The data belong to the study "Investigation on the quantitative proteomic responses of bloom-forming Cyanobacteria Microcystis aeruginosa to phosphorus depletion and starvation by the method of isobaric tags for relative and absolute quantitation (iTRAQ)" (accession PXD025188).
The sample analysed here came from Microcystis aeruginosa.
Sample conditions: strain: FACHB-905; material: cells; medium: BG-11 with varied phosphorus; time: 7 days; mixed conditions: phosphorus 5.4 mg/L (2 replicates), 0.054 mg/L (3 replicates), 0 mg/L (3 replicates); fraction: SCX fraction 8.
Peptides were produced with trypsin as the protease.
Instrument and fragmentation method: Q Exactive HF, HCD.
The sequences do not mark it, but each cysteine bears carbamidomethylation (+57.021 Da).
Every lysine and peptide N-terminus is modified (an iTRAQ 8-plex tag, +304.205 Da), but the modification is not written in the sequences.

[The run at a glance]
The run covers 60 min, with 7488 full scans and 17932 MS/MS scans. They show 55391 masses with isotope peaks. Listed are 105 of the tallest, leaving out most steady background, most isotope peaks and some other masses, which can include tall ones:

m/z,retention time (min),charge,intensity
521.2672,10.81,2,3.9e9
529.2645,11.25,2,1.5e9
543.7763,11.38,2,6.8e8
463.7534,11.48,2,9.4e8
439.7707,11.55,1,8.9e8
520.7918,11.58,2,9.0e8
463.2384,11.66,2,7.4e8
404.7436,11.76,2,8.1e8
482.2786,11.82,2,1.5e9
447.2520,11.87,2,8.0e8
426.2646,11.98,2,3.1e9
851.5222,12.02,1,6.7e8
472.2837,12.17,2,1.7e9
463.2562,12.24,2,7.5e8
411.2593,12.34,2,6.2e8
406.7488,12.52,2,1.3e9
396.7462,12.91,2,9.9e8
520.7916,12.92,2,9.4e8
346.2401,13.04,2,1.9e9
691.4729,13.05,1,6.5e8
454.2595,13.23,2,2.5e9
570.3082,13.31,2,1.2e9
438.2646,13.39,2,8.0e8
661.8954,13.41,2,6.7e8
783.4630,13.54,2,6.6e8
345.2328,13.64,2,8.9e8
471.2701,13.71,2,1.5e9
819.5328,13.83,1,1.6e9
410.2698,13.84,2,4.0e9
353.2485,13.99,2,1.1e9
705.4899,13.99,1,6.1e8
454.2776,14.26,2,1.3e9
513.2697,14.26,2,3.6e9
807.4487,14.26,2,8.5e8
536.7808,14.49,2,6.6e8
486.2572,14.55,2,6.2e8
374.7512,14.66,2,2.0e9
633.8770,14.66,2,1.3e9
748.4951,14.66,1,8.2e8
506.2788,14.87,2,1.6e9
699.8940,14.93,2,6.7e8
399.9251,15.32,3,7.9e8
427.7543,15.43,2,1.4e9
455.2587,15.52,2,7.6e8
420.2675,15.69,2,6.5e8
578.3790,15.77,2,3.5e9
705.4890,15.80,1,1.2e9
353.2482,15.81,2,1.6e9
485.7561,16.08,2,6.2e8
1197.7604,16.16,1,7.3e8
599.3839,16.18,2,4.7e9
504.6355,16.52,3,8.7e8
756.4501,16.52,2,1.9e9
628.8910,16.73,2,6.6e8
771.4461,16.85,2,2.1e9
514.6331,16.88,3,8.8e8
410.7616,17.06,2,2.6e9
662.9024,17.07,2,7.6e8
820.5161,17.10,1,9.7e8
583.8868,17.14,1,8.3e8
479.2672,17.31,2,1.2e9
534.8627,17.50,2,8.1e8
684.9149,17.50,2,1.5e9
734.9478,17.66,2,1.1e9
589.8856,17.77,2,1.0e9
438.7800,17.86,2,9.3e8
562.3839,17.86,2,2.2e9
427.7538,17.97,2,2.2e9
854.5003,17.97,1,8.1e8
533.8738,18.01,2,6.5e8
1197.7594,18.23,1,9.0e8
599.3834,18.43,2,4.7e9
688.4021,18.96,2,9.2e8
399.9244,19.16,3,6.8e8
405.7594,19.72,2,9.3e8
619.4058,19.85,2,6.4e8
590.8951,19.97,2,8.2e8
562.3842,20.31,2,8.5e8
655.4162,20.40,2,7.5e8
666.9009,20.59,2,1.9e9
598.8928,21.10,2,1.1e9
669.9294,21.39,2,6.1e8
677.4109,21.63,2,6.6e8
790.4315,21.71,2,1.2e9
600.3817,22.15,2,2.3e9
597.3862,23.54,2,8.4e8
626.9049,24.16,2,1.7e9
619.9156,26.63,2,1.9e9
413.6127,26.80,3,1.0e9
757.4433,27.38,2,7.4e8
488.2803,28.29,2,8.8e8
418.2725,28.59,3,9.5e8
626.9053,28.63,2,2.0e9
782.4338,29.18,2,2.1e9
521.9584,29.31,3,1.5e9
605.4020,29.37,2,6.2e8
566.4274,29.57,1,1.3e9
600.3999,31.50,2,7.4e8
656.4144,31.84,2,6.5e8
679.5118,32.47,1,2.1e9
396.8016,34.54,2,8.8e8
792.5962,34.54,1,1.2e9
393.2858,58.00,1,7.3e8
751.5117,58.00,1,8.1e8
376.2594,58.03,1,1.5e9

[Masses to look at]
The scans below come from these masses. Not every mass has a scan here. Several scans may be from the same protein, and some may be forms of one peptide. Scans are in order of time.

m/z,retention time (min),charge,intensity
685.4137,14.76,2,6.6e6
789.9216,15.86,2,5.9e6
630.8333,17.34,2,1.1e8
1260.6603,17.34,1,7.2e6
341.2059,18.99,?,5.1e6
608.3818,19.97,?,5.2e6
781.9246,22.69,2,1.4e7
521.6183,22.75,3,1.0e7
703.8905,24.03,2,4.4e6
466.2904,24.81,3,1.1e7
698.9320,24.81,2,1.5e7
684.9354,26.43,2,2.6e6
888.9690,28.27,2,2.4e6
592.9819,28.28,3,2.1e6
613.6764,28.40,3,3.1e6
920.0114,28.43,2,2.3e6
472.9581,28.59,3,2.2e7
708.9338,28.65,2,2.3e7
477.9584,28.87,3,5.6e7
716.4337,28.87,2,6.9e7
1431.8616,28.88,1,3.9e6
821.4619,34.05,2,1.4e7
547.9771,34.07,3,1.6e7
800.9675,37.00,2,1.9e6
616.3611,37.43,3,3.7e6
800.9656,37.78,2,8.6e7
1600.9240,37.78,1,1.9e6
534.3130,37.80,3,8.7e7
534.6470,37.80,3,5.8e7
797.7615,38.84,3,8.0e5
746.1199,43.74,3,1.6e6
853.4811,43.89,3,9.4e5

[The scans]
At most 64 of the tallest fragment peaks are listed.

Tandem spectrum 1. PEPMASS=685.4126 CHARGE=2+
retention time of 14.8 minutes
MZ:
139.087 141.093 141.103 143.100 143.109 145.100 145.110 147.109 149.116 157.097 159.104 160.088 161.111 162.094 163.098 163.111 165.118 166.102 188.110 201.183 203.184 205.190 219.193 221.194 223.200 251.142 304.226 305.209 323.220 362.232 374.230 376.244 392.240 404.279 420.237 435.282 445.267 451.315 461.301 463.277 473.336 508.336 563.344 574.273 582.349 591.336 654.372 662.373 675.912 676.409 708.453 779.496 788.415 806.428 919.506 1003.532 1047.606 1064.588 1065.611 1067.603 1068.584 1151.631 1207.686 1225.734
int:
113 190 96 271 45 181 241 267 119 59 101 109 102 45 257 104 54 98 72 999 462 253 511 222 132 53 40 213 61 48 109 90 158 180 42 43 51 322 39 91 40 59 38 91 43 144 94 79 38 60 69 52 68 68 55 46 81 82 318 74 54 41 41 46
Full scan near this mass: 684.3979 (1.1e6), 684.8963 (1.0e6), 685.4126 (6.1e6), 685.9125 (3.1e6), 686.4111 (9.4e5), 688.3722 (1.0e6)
Interpretation: SAQAGSLK 90%
Interpreted peaks:
intact tag 305.209
b1 392.240
a2 435.282
b2-H2O 445.267
y1 451.315
b2 463.277
a3 563.344
b3 591.336
b4 662.373
p-H2O++ 676.409
y4 708.453
y5 779.496
b6-H2O 788.415
b6 806.428
b7 919.506

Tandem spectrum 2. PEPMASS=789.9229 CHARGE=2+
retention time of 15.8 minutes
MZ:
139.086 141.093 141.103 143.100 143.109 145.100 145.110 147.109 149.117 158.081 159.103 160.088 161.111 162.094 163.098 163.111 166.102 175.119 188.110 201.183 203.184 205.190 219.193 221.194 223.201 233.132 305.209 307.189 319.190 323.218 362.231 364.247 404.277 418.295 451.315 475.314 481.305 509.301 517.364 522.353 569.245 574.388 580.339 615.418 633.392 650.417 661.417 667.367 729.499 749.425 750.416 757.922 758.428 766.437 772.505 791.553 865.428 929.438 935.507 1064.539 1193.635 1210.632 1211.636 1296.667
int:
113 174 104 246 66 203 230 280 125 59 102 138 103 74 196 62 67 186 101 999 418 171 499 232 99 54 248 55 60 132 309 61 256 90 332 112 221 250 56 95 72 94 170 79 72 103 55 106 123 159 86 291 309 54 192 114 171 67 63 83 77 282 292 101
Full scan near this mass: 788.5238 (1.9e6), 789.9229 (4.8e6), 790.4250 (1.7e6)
Interpretation: GFASM[Oxidation]DQAK 99%
Interpreted peaks:
b1 362.231
y1 451.315
a2 481.305
b2 509.301
y2 522.353
b3 580.339
y3-NH3 633.392
y3 650.417
b4 667.367
p-CH4SO++ 757.922
p-CH4SO++ M+1 758.428
b6-CH4SO 865.428
b6 929.438
y6-CH4SO 935.507

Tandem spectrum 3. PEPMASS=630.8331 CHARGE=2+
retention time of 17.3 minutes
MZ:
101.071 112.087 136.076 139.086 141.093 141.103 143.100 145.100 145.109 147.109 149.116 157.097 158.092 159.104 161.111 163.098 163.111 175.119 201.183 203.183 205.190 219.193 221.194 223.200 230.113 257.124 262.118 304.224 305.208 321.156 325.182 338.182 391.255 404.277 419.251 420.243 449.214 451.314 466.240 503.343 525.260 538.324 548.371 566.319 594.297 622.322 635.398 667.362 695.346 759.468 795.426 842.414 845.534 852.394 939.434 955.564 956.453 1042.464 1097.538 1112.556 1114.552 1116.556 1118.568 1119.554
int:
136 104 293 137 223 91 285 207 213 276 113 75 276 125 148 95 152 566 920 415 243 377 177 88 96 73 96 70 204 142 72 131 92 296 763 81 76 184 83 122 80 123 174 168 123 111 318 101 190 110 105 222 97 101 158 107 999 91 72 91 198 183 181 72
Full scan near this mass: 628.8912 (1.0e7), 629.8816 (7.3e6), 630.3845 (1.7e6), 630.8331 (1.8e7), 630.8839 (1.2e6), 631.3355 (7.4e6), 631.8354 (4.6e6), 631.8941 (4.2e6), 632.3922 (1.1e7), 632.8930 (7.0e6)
Interpretation: NFTQQYR 99%
Interpreted peaks:
immonium Q 101.071
immonium R-NH3 112.087
immonium Y 136.076
y1-NH3 158.092
y1 175.119
y2-NH3 321.156
y2 338.182
a1 391.255
b1 419.251
y3-NH3 449.214
y3 466.240
a2 538.324
b2 566.319
y4 594.297
p-NH3++ 622.322
b3 667.362
y5 695.346
b4 795.426
y6 842.414

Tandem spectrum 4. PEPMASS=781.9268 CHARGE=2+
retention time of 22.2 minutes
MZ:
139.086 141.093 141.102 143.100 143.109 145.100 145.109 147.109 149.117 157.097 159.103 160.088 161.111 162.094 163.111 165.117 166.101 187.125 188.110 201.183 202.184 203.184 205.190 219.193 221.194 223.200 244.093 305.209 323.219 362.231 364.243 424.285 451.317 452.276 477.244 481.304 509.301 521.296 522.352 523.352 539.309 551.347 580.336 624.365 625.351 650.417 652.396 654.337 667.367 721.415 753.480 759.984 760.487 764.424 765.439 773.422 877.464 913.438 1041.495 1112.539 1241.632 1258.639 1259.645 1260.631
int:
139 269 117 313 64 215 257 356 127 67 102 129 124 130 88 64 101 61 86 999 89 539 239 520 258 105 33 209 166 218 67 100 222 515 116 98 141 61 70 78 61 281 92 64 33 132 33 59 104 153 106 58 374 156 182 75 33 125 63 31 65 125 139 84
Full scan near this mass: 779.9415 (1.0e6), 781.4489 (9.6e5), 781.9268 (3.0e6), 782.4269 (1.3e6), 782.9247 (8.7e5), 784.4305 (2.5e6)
Against scan 2, this peptide measures about 15.99 Da lighter. The peaks in common include scan 2's b1, b2, b3, b4, y1, y2 and y3. Shifted by that mass: scan 2's b6 to 913.438.
Interpretation: GFASMDQAK 99%
Interpreted peaks:
intact tag 305.209
b1 362.231
y1 451.317
a2 481.304
b2 509.301
y2 522.352
b3 580.336
y3 650.417
b4 667.367
y4 765.439
p-NH3++ 773.422
b6 913.438
b7 1041.495
b8 1112.539

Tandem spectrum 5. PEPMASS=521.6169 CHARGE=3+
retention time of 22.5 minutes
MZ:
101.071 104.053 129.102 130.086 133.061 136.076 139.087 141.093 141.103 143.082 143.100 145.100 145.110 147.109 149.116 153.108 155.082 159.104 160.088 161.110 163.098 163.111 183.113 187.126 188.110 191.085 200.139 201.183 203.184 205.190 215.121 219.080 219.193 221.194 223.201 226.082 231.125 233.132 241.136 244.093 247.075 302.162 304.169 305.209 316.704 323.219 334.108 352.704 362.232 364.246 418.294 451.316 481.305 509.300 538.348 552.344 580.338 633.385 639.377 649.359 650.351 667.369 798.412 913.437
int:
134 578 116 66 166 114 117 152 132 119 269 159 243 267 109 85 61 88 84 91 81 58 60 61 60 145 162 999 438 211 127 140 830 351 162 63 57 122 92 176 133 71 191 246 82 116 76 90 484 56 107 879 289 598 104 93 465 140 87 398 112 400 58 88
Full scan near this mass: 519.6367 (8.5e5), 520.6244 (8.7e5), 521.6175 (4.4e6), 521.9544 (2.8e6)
Same neutral mass as scan 4, in a different charge state and at about the same time. Shared peaks include scan 4's b1, b2, b3, b4, b6 and y1.
Interpretation: GFASMDQAK 99%
Interpreted peaks:
immonium Q 101.071
immonium M 104.053
intact tag 305.209
internal SMD 334.108
b1 362.232
y1 451.316
a2 481.305
b2 509.300
a3 552.344
b3 580.338
y3-NH3 633.385
a4 639.377
b4-H2O 649.359
b4 667.369
b5 798.412
b6 913.437

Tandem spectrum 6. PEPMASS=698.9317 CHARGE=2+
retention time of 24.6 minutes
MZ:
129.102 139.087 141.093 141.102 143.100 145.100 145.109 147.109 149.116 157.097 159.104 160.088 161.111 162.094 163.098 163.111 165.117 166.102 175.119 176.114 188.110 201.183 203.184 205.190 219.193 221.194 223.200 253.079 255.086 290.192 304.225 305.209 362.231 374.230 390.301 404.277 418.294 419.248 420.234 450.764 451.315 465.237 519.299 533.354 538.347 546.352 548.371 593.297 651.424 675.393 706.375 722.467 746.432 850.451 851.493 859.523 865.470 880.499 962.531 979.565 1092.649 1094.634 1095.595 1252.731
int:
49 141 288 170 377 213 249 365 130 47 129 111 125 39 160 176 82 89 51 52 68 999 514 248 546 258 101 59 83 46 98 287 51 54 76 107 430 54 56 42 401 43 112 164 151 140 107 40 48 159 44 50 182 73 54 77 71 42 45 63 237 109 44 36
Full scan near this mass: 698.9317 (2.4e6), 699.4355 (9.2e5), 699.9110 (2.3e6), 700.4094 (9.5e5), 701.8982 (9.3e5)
Interpretation: LQEAISK 99%
Interpreted peaks:
intact tag 305.209
a1 390.301
b1 418.294
y1 451.315
y2 538.347
b2 546.352
y3 651.424
b3 675.393
y4 722.467
b4 746.432
y6-NH3 962.531
y6 979.565

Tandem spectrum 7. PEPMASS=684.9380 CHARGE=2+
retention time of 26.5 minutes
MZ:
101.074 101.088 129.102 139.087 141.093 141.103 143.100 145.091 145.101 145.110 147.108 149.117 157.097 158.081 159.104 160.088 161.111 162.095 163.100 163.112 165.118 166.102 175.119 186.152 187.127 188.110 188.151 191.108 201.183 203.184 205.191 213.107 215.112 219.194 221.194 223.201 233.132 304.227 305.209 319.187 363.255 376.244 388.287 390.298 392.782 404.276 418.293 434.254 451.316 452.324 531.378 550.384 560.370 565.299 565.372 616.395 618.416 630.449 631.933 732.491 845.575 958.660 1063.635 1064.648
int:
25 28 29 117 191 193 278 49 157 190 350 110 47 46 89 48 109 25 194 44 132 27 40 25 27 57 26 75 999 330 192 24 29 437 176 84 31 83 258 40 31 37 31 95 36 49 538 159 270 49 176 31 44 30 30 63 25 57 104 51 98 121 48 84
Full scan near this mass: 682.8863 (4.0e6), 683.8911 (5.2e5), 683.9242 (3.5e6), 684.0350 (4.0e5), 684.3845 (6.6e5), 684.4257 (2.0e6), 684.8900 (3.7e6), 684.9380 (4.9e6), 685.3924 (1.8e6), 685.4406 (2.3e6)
Interpretation: LLSSVNK 60%
Interpreted peaks:
intact tag 305.209
a1 390.298
b1 418.293
y1 451.316
b2 531.378
b3 618.416

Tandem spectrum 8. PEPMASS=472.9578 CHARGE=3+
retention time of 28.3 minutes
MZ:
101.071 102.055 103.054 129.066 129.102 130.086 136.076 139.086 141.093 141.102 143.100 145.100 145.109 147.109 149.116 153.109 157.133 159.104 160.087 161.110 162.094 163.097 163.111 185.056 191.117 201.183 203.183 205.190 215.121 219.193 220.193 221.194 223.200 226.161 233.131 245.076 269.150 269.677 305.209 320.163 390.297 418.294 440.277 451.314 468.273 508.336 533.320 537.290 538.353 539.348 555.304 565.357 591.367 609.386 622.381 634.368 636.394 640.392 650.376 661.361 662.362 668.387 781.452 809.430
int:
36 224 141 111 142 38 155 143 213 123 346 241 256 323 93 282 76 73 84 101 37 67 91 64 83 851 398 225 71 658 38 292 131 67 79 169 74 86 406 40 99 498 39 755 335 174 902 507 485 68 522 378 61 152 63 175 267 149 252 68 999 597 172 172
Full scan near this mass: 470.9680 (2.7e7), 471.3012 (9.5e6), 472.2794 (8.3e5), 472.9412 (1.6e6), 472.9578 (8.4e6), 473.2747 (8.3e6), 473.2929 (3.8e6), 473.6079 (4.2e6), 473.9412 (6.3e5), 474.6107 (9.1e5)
Interpretation: YSLLAGGK 99%
Interpreted peaks:
immonium Y 136.076
y1++ 226.161
intact tag 305.209
a1 440.277
y1 451.314
b1 468.273
y2 508.336
b2-H2O 537.290
b2 555.304
y3 565.357
y4 636.394
a3 640.392
b3-H2O 650.376
b3 668.387

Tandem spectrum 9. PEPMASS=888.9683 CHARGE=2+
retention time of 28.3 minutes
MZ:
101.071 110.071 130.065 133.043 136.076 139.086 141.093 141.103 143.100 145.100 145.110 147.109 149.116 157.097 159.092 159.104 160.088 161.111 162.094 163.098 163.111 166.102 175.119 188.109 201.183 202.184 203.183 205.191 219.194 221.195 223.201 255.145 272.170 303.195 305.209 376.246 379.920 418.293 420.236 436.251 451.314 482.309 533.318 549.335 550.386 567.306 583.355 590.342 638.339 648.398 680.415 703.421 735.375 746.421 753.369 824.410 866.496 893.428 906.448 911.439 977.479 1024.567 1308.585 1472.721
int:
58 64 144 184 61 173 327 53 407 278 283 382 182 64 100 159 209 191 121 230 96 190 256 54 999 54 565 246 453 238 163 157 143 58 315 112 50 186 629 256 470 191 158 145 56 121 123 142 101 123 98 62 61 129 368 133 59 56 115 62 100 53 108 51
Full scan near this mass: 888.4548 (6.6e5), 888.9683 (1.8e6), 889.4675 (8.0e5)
Interpretation: DFADASWTQK 99%
Interpreted peaks:
immonium Q 101.071
immonium W 159.092
intact tag 305.209
b1 420.236
y1 451.314
b2 567.306
b3 638.339
y3 680.415
b4 753.369
b5 824.410
y4 866.496
b6-H2O 893.428
b6 911.439
y6 1024.567
b9-H2O 1308.585

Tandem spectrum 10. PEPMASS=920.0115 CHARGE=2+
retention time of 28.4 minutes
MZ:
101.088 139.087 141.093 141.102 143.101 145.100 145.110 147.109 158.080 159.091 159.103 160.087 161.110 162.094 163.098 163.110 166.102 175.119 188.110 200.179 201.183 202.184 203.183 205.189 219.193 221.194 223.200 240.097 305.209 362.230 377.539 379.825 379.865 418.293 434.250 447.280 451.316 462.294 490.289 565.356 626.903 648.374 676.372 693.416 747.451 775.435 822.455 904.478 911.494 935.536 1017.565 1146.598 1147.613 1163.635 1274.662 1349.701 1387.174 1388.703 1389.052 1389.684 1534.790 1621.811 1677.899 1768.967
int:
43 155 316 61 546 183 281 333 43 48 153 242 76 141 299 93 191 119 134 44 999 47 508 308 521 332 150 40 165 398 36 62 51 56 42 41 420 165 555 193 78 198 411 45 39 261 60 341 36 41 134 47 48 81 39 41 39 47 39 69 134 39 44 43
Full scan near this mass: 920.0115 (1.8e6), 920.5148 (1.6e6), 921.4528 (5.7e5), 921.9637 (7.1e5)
Interpretation: GQWVELEQNK 99%
Interpreted peaks:
immonium W 159.091
intact tag 305.209
b1 362.230
y1 451.316
a2 462.294
b2 490.289
y2 565.356
a3 648.374
b3 676.372
y3 693.416
b4 775.435
y4 822.455
b5 904.478
p-NH3++ 911.494
y5 935.536
b6 1017.565
b7 1146.598
y7 1163.635
b8 1274.662
b9 1388.703

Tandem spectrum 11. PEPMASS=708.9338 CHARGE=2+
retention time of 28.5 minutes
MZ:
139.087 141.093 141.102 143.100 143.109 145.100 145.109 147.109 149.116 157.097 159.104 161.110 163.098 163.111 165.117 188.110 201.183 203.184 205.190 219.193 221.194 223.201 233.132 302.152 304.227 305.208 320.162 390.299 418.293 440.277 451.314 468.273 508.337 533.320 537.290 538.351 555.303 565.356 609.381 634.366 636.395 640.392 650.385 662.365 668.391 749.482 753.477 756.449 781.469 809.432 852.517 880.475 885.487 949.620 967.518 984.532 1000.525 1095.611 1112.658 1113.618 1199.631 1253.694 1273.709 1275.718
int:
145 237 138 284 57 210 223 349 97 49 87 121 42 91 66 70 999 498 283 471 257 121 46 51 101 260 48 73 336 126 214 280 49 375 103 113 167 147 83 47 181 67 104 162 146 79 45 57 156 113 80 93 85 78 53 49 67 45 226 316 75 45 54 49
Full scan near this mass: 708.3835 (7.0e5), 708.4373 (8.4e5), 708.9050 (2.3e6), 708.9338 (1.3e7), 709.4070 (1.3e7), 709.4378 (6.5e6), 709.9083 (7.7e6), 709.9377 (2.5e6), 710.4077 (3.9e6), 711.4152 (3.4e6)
The same neutral mass as scan 8, in a different charge state and at about the same time. Recurring here: that scan's b1, b2, b3, y1, y2, y3 and y4.
Interpretation: YSLLAGGK 99%
Interpreted peaks:
intact tag 305.208
a1 440.277
y1 451.314
b1 468.273
y2 508.337
b2-H2O 537.290
b2 555.303
y3 565.356
y4 636.395
a3 640.392
b3-H2O 650.385
b3 668.391
y5 749.482
a4 753.477
b4 781.469
b5 852.517

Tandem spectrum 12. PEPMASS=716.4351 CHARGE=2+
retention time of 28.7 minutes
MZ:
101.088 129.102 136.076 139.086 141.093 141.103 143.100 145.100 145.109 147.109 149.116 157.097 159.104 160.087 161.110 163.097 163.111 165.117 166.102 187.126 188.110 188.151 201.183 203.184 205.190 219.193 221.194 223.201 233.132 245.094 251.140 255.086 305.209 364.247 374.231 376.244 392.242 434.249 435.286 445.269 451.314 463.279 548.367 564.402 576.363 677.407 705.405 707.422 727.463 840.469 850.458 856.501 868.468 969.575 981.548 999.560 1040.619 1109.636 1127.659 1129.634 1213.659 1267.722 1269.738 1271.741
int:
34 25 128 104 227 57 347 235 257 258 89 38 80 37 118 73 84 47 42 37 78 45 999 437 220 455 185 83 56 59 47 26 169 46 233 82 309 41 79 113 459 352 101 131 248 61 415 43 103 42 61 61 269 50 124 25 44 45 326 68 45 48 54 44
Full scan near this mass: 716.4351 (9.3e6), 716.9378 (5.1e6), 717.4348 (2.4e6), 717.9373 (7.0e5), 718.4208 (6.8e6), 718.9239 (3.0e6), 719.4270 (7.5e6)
Interpretation: SALEYLK 95%
Interpreted peaks:
immonium Y 136.076
intact tag 305.209
a1 364.247
b1 392.242
a2 435.286
b2-H2O 445.269
y1 451.314
b2 463.279
a3 548.367
y2 564.402
b3 576.363
a4 677.407
b4 705.405
p-H2O++ 707.422
y3 727.463
a5 840.469
b5-H2O 850.458
y4 856.501
b5 868.468
y5 969.575
b6 981.548
y6 1040.619

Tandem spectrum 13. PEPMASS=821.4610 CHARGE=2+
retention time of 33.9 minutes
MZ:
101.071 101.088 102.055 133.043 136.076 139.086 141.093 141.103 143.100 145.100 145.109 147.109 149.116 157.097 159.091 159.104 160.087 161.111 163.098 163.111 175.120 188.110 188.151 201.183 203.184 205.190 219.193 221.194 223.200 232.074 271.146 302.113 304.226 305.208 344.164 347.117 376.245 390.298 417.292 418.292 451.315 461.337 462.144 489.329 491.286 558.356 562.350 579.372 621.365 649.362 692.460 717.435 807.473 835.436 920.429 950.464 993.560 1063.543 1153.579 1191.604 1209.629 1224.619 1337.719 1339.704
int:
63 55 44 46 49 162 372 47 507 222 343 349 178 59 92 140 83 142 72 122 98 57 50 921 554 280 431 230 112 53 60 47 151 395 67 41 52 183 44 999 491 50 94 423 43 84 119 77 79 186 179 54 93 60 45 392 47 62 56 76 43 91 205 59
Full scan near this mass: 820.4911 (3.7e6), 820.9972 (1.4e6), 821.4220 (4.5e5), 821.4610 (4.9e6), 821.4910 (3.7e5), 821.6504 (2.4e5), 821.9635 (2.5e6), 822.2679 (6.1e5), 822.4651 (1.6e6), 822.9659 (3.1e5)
Interpretation: LACWDLQK 99%
Interpreted peaks:
immonium Q 101.071
immonium C(cam) 133.043
immonium W 159.091
intact tag 305.208
a1 390.298
b1 418.292
y1 451.315
a2 461.337
internal CWD 462.144
b2 489.329
y2-NH3 562.350
y2 579.372
a3 621.365
b3 649.362
y3 692.460
y4 807.473
b4 835.436
b5 950.464
y5 993.560
b6 1063.543
y6 1153.579
b7 1191.604
y7 1224.619

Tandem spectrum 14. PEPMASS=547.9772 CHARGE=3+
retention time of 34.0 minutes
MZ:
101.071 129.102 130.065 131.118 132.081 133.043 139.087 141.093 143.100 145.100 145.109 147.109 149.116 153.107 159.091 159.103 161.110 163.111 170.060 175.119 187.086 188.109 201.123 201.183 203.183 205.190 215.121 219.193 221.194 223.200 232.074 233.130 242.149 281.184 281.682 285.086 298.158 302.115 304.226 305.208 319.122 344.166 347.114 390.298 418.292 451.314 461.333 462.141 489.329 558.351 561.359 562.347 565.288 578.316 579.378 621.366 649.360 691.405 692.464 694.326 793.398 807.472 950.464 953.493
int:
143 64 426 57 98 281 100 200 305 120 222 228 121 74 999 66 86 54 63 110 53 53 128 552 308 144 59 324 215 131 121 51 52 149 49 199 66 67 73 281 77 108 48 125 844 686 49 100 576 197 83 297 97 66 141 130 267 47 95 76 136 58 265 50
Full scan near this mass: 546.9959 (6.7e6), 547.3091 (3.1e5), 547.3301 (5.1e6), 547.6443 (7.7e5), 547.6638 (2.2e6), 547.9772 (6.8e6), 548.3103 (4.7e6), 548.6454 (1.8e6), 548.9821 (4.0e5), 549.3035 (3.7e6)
Same neutral mass as scan 13, at another charge and at about the same time. Shared peaks include that scan's b1, b2, b3, b5, y1, y2, y3 and y4.
Interpretation: LACWDLQK 99%
Interpreted peaks:
immonium Q 101.071
immonium C(cam) 133.043
immonium W 159.091
y2-NH3++ 281.682
intact tag 305.208
a1 390.298
b1 418.292
y1 451.314
a2 461.333
internal CWD 462.141
b2 489.329
y2-H2O 561.359
y2-NH3 562.347
y2 579.378
a3 621.366
b3 649.360
y3 692.464
y4 807.472
b5 950.464

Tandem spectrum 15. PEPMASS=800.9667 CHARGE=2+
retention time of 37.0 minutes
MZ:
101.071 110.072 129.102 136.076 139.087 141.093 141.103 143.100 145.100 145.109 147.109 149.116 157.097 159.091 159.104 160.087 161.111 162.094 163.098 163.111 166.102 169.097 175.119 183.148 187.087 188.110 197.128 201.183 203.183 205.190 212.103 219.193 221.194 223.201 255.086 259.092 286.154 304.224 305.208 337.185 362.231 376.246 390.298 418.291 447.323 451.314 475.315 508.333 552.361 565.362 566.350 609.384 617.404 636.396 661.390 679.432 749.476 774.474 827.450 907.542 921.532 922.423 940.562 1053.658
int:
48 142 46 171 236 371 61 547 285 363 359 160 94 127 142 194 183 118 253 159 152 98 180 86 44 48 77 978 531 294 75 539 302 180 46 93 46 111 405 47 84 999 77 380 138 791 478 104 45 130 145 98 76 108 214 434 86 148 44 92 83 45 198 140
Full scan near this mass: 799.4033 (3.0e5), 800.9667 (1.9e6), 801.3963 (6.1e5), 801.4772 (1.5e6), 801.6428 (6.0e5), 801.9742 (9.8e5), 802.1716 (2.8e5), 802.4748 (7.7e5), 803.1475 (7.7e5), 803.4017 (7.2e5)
Interpretation: AVWLFNDK 98%
Interpreted peaks:
immonium W 159.091
intact tag 305.208
b1 376.246
a2 447.323
y1 451.314
b2 475.315
b3 661.390
b4 774.474
y4 827.450
b5 921.532

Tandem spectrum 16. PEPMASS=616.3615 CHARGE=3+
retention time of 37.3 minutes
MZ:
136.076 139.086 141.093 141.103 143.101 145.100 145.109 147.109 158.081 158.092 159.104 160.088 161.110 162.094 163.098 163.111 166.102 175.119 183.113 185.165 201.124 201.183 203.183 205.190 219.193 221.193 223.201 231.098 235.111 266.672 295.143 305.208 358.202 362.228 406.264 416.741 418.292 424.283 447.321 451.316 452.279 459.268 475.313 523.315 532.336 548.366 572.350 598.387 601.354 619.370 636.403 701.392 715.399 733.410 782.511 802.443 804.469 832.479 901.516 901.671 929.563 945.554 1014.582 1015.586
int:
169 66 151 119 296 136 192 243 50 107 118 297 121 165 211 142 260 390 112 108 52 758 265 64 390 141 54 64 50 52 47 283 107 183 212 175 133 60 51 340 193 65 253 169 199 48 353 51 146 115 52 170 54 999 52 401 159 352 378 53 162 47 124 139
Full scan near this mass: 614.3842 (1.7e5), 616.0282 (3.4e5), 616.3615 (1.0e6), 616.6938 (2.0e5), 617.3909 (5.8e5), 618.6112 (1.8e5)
Interpretation: GLGSNVIVTEINAVR via the M+1 peak 99%
Interpreted peaks:
y1-NH3 158.092
y1 175.119
b1 362.228
a2 447.321
y4 459.268
b2 475.313
b3 532.336
y5 572.350
b4-H2O 601.354
b4 619.370
y6 701.392
b5-H2O 715.399
b5 733.410
y7 802.443
b6 832.479
y8 901.516
b7 945.554
y9 1014.582
y9 M+1 1015.586

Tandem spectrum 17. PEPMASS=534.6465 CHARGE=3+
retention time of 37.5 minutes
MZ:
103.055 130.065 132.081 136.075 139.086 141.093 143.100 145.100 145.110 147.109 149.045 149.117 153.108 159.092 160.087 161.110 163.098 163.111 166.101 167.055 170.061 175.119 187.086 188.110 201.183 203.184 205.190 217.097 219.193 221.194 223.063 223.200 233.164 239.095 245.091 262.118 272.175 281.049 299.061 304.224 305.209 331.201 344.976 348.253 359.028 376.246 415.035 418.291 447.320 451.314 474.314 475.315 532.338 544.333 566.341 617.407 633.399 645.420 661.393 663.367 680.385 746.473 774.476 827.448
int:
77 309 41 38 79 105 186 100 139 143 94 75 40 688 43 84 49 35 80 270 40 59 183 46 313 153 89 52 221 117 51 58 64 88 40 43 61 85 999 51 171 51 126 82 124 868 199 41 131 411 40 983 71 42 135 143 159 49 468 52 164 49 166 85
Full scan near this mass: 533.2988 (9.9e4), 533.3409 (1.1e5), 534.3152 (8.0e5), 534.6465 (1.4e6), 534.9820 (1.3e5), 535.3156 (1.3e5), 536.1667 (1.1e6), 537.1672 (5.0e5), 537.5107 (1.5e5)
Interpretation: AVWLFNDK via the M+1 peak 99%
Interpreted peaks:
immonium W 159.092
internal FN 262.118
intact tag 305.209
a1 348.253
b1 376.246
a2 447.320
y1 451.314
b2 475.315
y2 566.341
a3 633.399
b3 661.393
y3 680.385
b4 774.476
y4 827.448

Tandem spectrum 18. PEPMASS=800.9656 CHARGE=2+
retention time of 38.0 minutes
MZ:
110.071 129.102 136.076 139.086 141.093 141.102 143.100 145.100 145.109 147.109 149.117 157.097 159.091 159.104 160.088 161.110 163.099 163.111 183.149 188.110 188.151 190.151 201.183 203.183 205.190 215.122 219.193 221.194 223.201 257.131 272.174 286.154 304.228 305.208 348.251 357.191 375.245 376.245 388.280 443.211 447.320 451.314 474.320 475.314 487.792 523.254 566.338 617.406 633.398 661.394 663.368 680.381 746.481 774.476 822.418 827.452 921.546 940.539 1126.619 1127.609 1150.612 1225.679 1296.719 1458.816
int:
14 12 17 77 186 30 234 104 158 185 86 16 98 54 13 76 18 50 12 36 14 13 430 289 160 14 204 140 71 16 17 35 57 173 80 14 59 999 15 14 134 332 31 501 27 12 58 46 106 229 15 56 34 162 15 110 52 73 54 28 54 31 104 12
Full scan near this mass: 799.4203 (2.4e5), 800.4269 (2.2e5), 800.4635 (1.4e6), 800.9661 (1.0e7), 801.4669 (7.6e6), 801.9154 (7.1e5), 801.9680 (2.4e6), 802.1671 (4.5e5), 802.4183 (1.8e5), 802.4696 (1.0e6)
Same precursor as scan 15. The peaks in common include scan 15's b1, b2, b3, b4, b5, y1 and y4.
Interpretation: AVWLFNDK 99%
Interpreted peaks:
immonium W 159.091
internal VW 286.154
intact tag 305.208
a1 348.251
b1 376.245
a2 447.320
y1 451.314
b2 475.314
y2 566.338
a3 633.398
b3 661.394
y3-NH3 663.368
y3 680.381
a4 746.481
b4 774.476
y4 827.452
b5 921.546
y5 940.539
y6 1126.619
b7 1150.612
y7 1225.679

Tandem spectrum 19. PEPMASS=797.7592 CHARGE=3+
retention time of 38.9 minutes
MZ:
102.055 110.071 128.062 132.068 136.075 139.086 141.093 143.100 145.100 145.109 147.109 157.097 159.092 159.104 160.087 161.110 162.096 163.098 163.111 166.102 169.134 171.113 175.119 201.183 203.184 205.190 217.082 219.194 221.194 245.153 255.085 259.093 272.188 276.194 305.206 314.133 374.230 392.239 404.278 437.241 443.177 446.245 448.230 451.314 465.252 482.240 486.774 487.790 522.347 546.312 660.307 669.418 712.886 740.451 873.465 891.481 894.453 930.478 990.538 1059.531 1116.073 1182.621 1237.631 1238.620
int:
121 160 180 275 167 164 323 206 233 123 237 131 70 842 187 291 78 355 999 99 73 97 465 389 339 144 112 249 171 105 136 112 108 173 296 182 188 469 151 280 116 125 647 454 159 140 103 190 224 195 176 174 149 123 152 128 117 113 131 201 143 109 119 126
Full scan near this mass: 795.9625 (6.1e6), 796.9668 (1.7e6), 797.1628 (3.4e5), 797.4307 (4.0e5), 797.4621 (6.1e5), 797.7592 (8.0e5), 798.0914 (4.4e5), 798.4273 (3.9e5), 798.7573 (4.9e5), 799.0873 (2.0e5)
Interpretation: SPGPFTVFAPTDEAFAK via the M+1 peak 99%
Interpreted peaks:
immonium E 102.055
intact tag 305.206
b1 392.239
y1 451.314
y2 522.347
b3 546.312
y3 669.418
y4 740.451
b6-H2O 873.465
b6 891.481
b7 990.538
y8 1182.621

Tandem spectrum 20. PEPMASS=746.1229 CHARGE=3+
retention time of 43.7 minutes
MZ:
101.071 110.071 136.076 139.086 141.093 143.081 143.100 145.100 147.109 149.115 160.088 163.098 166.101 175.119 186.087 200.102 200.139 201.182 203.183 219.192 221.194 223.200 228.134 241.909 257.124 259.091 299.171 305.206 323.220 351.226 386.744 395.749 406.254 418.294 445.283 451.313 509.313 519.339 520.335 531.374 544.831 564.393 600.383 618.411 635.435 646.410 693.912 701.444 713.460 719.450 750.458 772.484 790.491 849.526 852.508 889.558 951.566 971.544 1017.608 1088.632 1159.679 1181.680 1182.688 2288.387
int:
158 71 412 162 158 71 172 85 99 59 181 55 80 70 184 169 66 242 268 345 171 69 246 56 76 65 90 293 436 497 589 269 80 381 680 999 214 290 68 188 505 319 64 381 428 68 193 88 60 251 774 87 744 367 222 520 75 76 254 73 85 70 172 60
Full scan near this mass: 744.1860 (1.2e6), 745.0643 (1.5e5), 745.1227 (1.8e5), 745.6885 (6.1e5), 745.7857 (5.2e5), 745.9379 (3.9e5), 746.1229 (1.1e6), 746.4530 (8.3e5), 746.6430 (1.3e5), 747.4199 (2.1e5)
Interpretation: TLVTAVQAANLVDALK via the M+1 peak 99%
Interpreted peaks:
immonium Q 101.071
internal AAN 257.124
b1 406.254
y1 451.313
b2 519.339
y2 564.393
b3 618.411
y3 635.435
b4-H2O 701.444
b4 719.450
y4 750.458
b5-H2O 772.484
b5 790.491
y5 849.526
b6 889.558
b7 1017.608
b8 1088.632
b9 1159.679

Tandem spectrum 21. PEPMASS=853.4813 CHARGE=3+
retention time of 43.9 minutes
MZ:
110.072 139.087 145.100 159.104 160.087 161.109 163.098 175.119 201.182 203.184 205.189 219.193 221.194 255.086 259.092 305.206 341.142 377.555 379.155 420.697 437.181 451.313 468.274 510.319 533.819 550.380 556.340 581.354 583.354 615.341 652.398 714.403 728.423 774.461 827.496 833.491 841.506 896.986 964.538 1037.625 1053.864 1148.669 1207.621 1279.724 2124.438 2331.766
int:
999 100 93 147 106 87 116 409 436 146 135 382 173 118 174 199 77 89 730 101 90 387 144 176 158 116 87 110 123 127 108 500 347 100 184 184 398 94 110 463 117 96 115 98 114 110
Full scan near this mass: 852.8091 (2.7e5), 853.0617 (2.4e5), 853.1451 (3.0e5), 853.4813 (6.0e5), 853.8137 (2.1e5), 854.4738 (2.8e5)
Interpretation: YFLLPSHDNQPLPSLELLR via the M+2 peak 98%
Interpreted peaks:
immonium H 110.072
y1 175.119
b1 468.274
y9-H2O++ 510.319
y10++ 583.354
b2 615.341
b3 728.423
y7 827.496
b4 841.506
y9 1037.625
y10-NH3 1148.669
y11 1279.724

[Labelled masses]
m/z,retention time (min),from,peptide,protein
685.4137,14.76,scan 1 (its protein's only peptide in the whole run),SAQAGSLK,ABC-transporter ATP-binding subunit DevA homolog (B0JFU1) (rests on one peptide)
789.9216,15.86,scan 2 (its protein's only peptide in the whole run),GFASM[Oxidation]DQAK,Stress-induced bacterial acidophilic repeat motif family protein (B0JTG3) (rests on one peptide)
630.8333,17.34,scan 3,NFTQQYR,ahcY
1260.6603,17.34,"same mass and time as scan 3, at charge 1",NFTQQYR,ahcY
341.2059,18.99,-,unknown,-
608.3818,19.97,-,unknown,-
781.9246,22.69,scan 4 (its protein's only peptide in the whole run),GFASMDQAK,Stress-induced bacterial acidophilic repeat motif family protein (B0JTG3) (rests on one peptide)
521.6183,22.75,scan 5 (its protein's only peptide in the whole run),GFASMDQAK,Stress-induced bacterial acidophilic repeat motif family protein (B0JTG3) (rests on one peptide)
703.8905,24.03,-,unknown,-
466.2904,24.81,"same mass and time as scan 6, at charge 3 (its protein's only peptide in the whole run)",LQEAISK,Pyridoxal phosphate homeostasis protein (B0JHK2) (rests on one peptide)
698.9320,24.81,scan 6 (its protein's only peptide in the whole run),LQEAISK,Pyridoxal phosphate homeostasis protein (B0JHK2) (rests on one peptide)
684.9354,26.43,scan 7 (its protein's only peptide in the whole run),LLSSVNK (uncertain),"gpmI, if the peptide is right (rests on one peptide)"
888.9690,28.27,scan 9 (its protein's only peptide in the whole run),DFADASWTQK,Blue-copper-protein-like protein (B0JW64) (rests on one peptide)
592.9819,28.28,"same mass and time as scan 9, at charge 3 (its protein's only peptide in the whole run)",DFADASWTQK,Blue-copper-protein-like protein (B0JW64) (rests on one peptide)
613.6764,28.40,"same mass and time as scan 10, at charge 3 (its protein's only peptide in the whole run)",GQWVELEQNK,Putative SNF2 helicase (B0JMZ5) (rests on one peptide)
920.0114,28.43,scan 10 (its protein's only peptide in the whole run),GQWVELEQNK,Putative SNF2 helicase (B0JMZ5) (rests on one peptide)
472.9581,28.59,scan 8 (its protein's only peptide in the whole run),YSLLAGGK,crtE (rests on one peptide)
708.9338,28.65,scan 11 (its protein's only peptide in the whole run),YSLLAGGK,crtE (rests on one peptide)
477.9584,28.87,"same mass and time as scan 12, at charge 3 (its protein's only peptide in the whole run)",SALEYLK,glgA (rests on one peptide)
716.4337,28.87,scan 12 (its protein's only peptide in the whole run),SALEYLK,glgA (rests on one peptide)
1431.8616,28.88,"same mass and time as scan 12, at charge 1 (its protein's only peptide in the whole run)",SALEYLK,glgA (rests on one peptide)
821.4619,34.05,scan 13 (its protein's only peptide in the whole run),LACWDLQK,Periplasmic protein (B0JR44) (rests on one peptide)
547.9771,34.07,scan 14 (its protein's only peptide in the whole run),LACWDLQK,Periplasmic protein (B0JR44) (rests on one peptide)
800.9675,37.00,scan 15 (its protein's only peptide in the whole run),AVWLFNDK,Uncharacterized protein (B0JUF4) (rests on one peptide)
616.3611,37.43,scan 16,GLGSNVIVTEINAVR via the M+1 peak,ahcY
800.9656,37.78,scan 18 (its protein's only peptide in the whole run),AVWLFNDK,Uncharacterized protein (B0JUF4) (rests on one peptide)
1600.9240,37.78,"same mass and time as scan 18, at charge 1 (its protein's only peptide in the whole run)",AVWLFNDK,Uncharacterized protein (B0JUF4) (rests on one peptide)
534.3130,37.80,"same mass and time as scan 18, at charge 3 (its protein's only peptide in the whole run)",AVWLFNDK,Uncharacterized protein (B0JUF4) (rests on one peptide)
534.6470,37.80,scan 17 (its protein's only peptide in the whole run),AVWLFNDK via the M+1 peak,Uncharacterized protein (B0JUF4) (rests on one peptide)
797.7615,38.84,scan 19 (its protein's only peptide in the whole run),SPGPFTVFAPTDEAFAK via the M+1 peak,Beta-Ig-H3/fasciclin (B0JGG0) (rests on one peptide)
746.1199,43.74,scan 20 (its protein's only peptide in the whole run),TLVTAVQAANLVDALK via the M+1 peak,Beta-Ig-H3/fasciclin (B0JGG0) (rests on one peptide)
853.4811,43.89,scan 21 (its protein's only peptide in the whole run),YFLLPSHDNQPLPSLELLR via the M+2 peak,Putative SNF2 helicase (B0JMZ5) (rests on one peptide)

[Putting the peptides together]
- Scans 3 and 16: 2 peptides of Adenosylhomocysteinase (ahcY, B0JWW0). These scans cover residues 235-249 and 324-330 of its 425 residues.
- Scans 10 and 21: 2 peptides of Putative SNF2 helicase (MAE_03370, B0JMZ5). These scans cover residues 77-95 and 487-496 of its 1040 residues.
- Scans 19 and 20: 2 peptides of Beta-Ig-H3/fasciclin (MAE_54040, B0JGG0). These scans cover residues 16-48 of its 133 residues.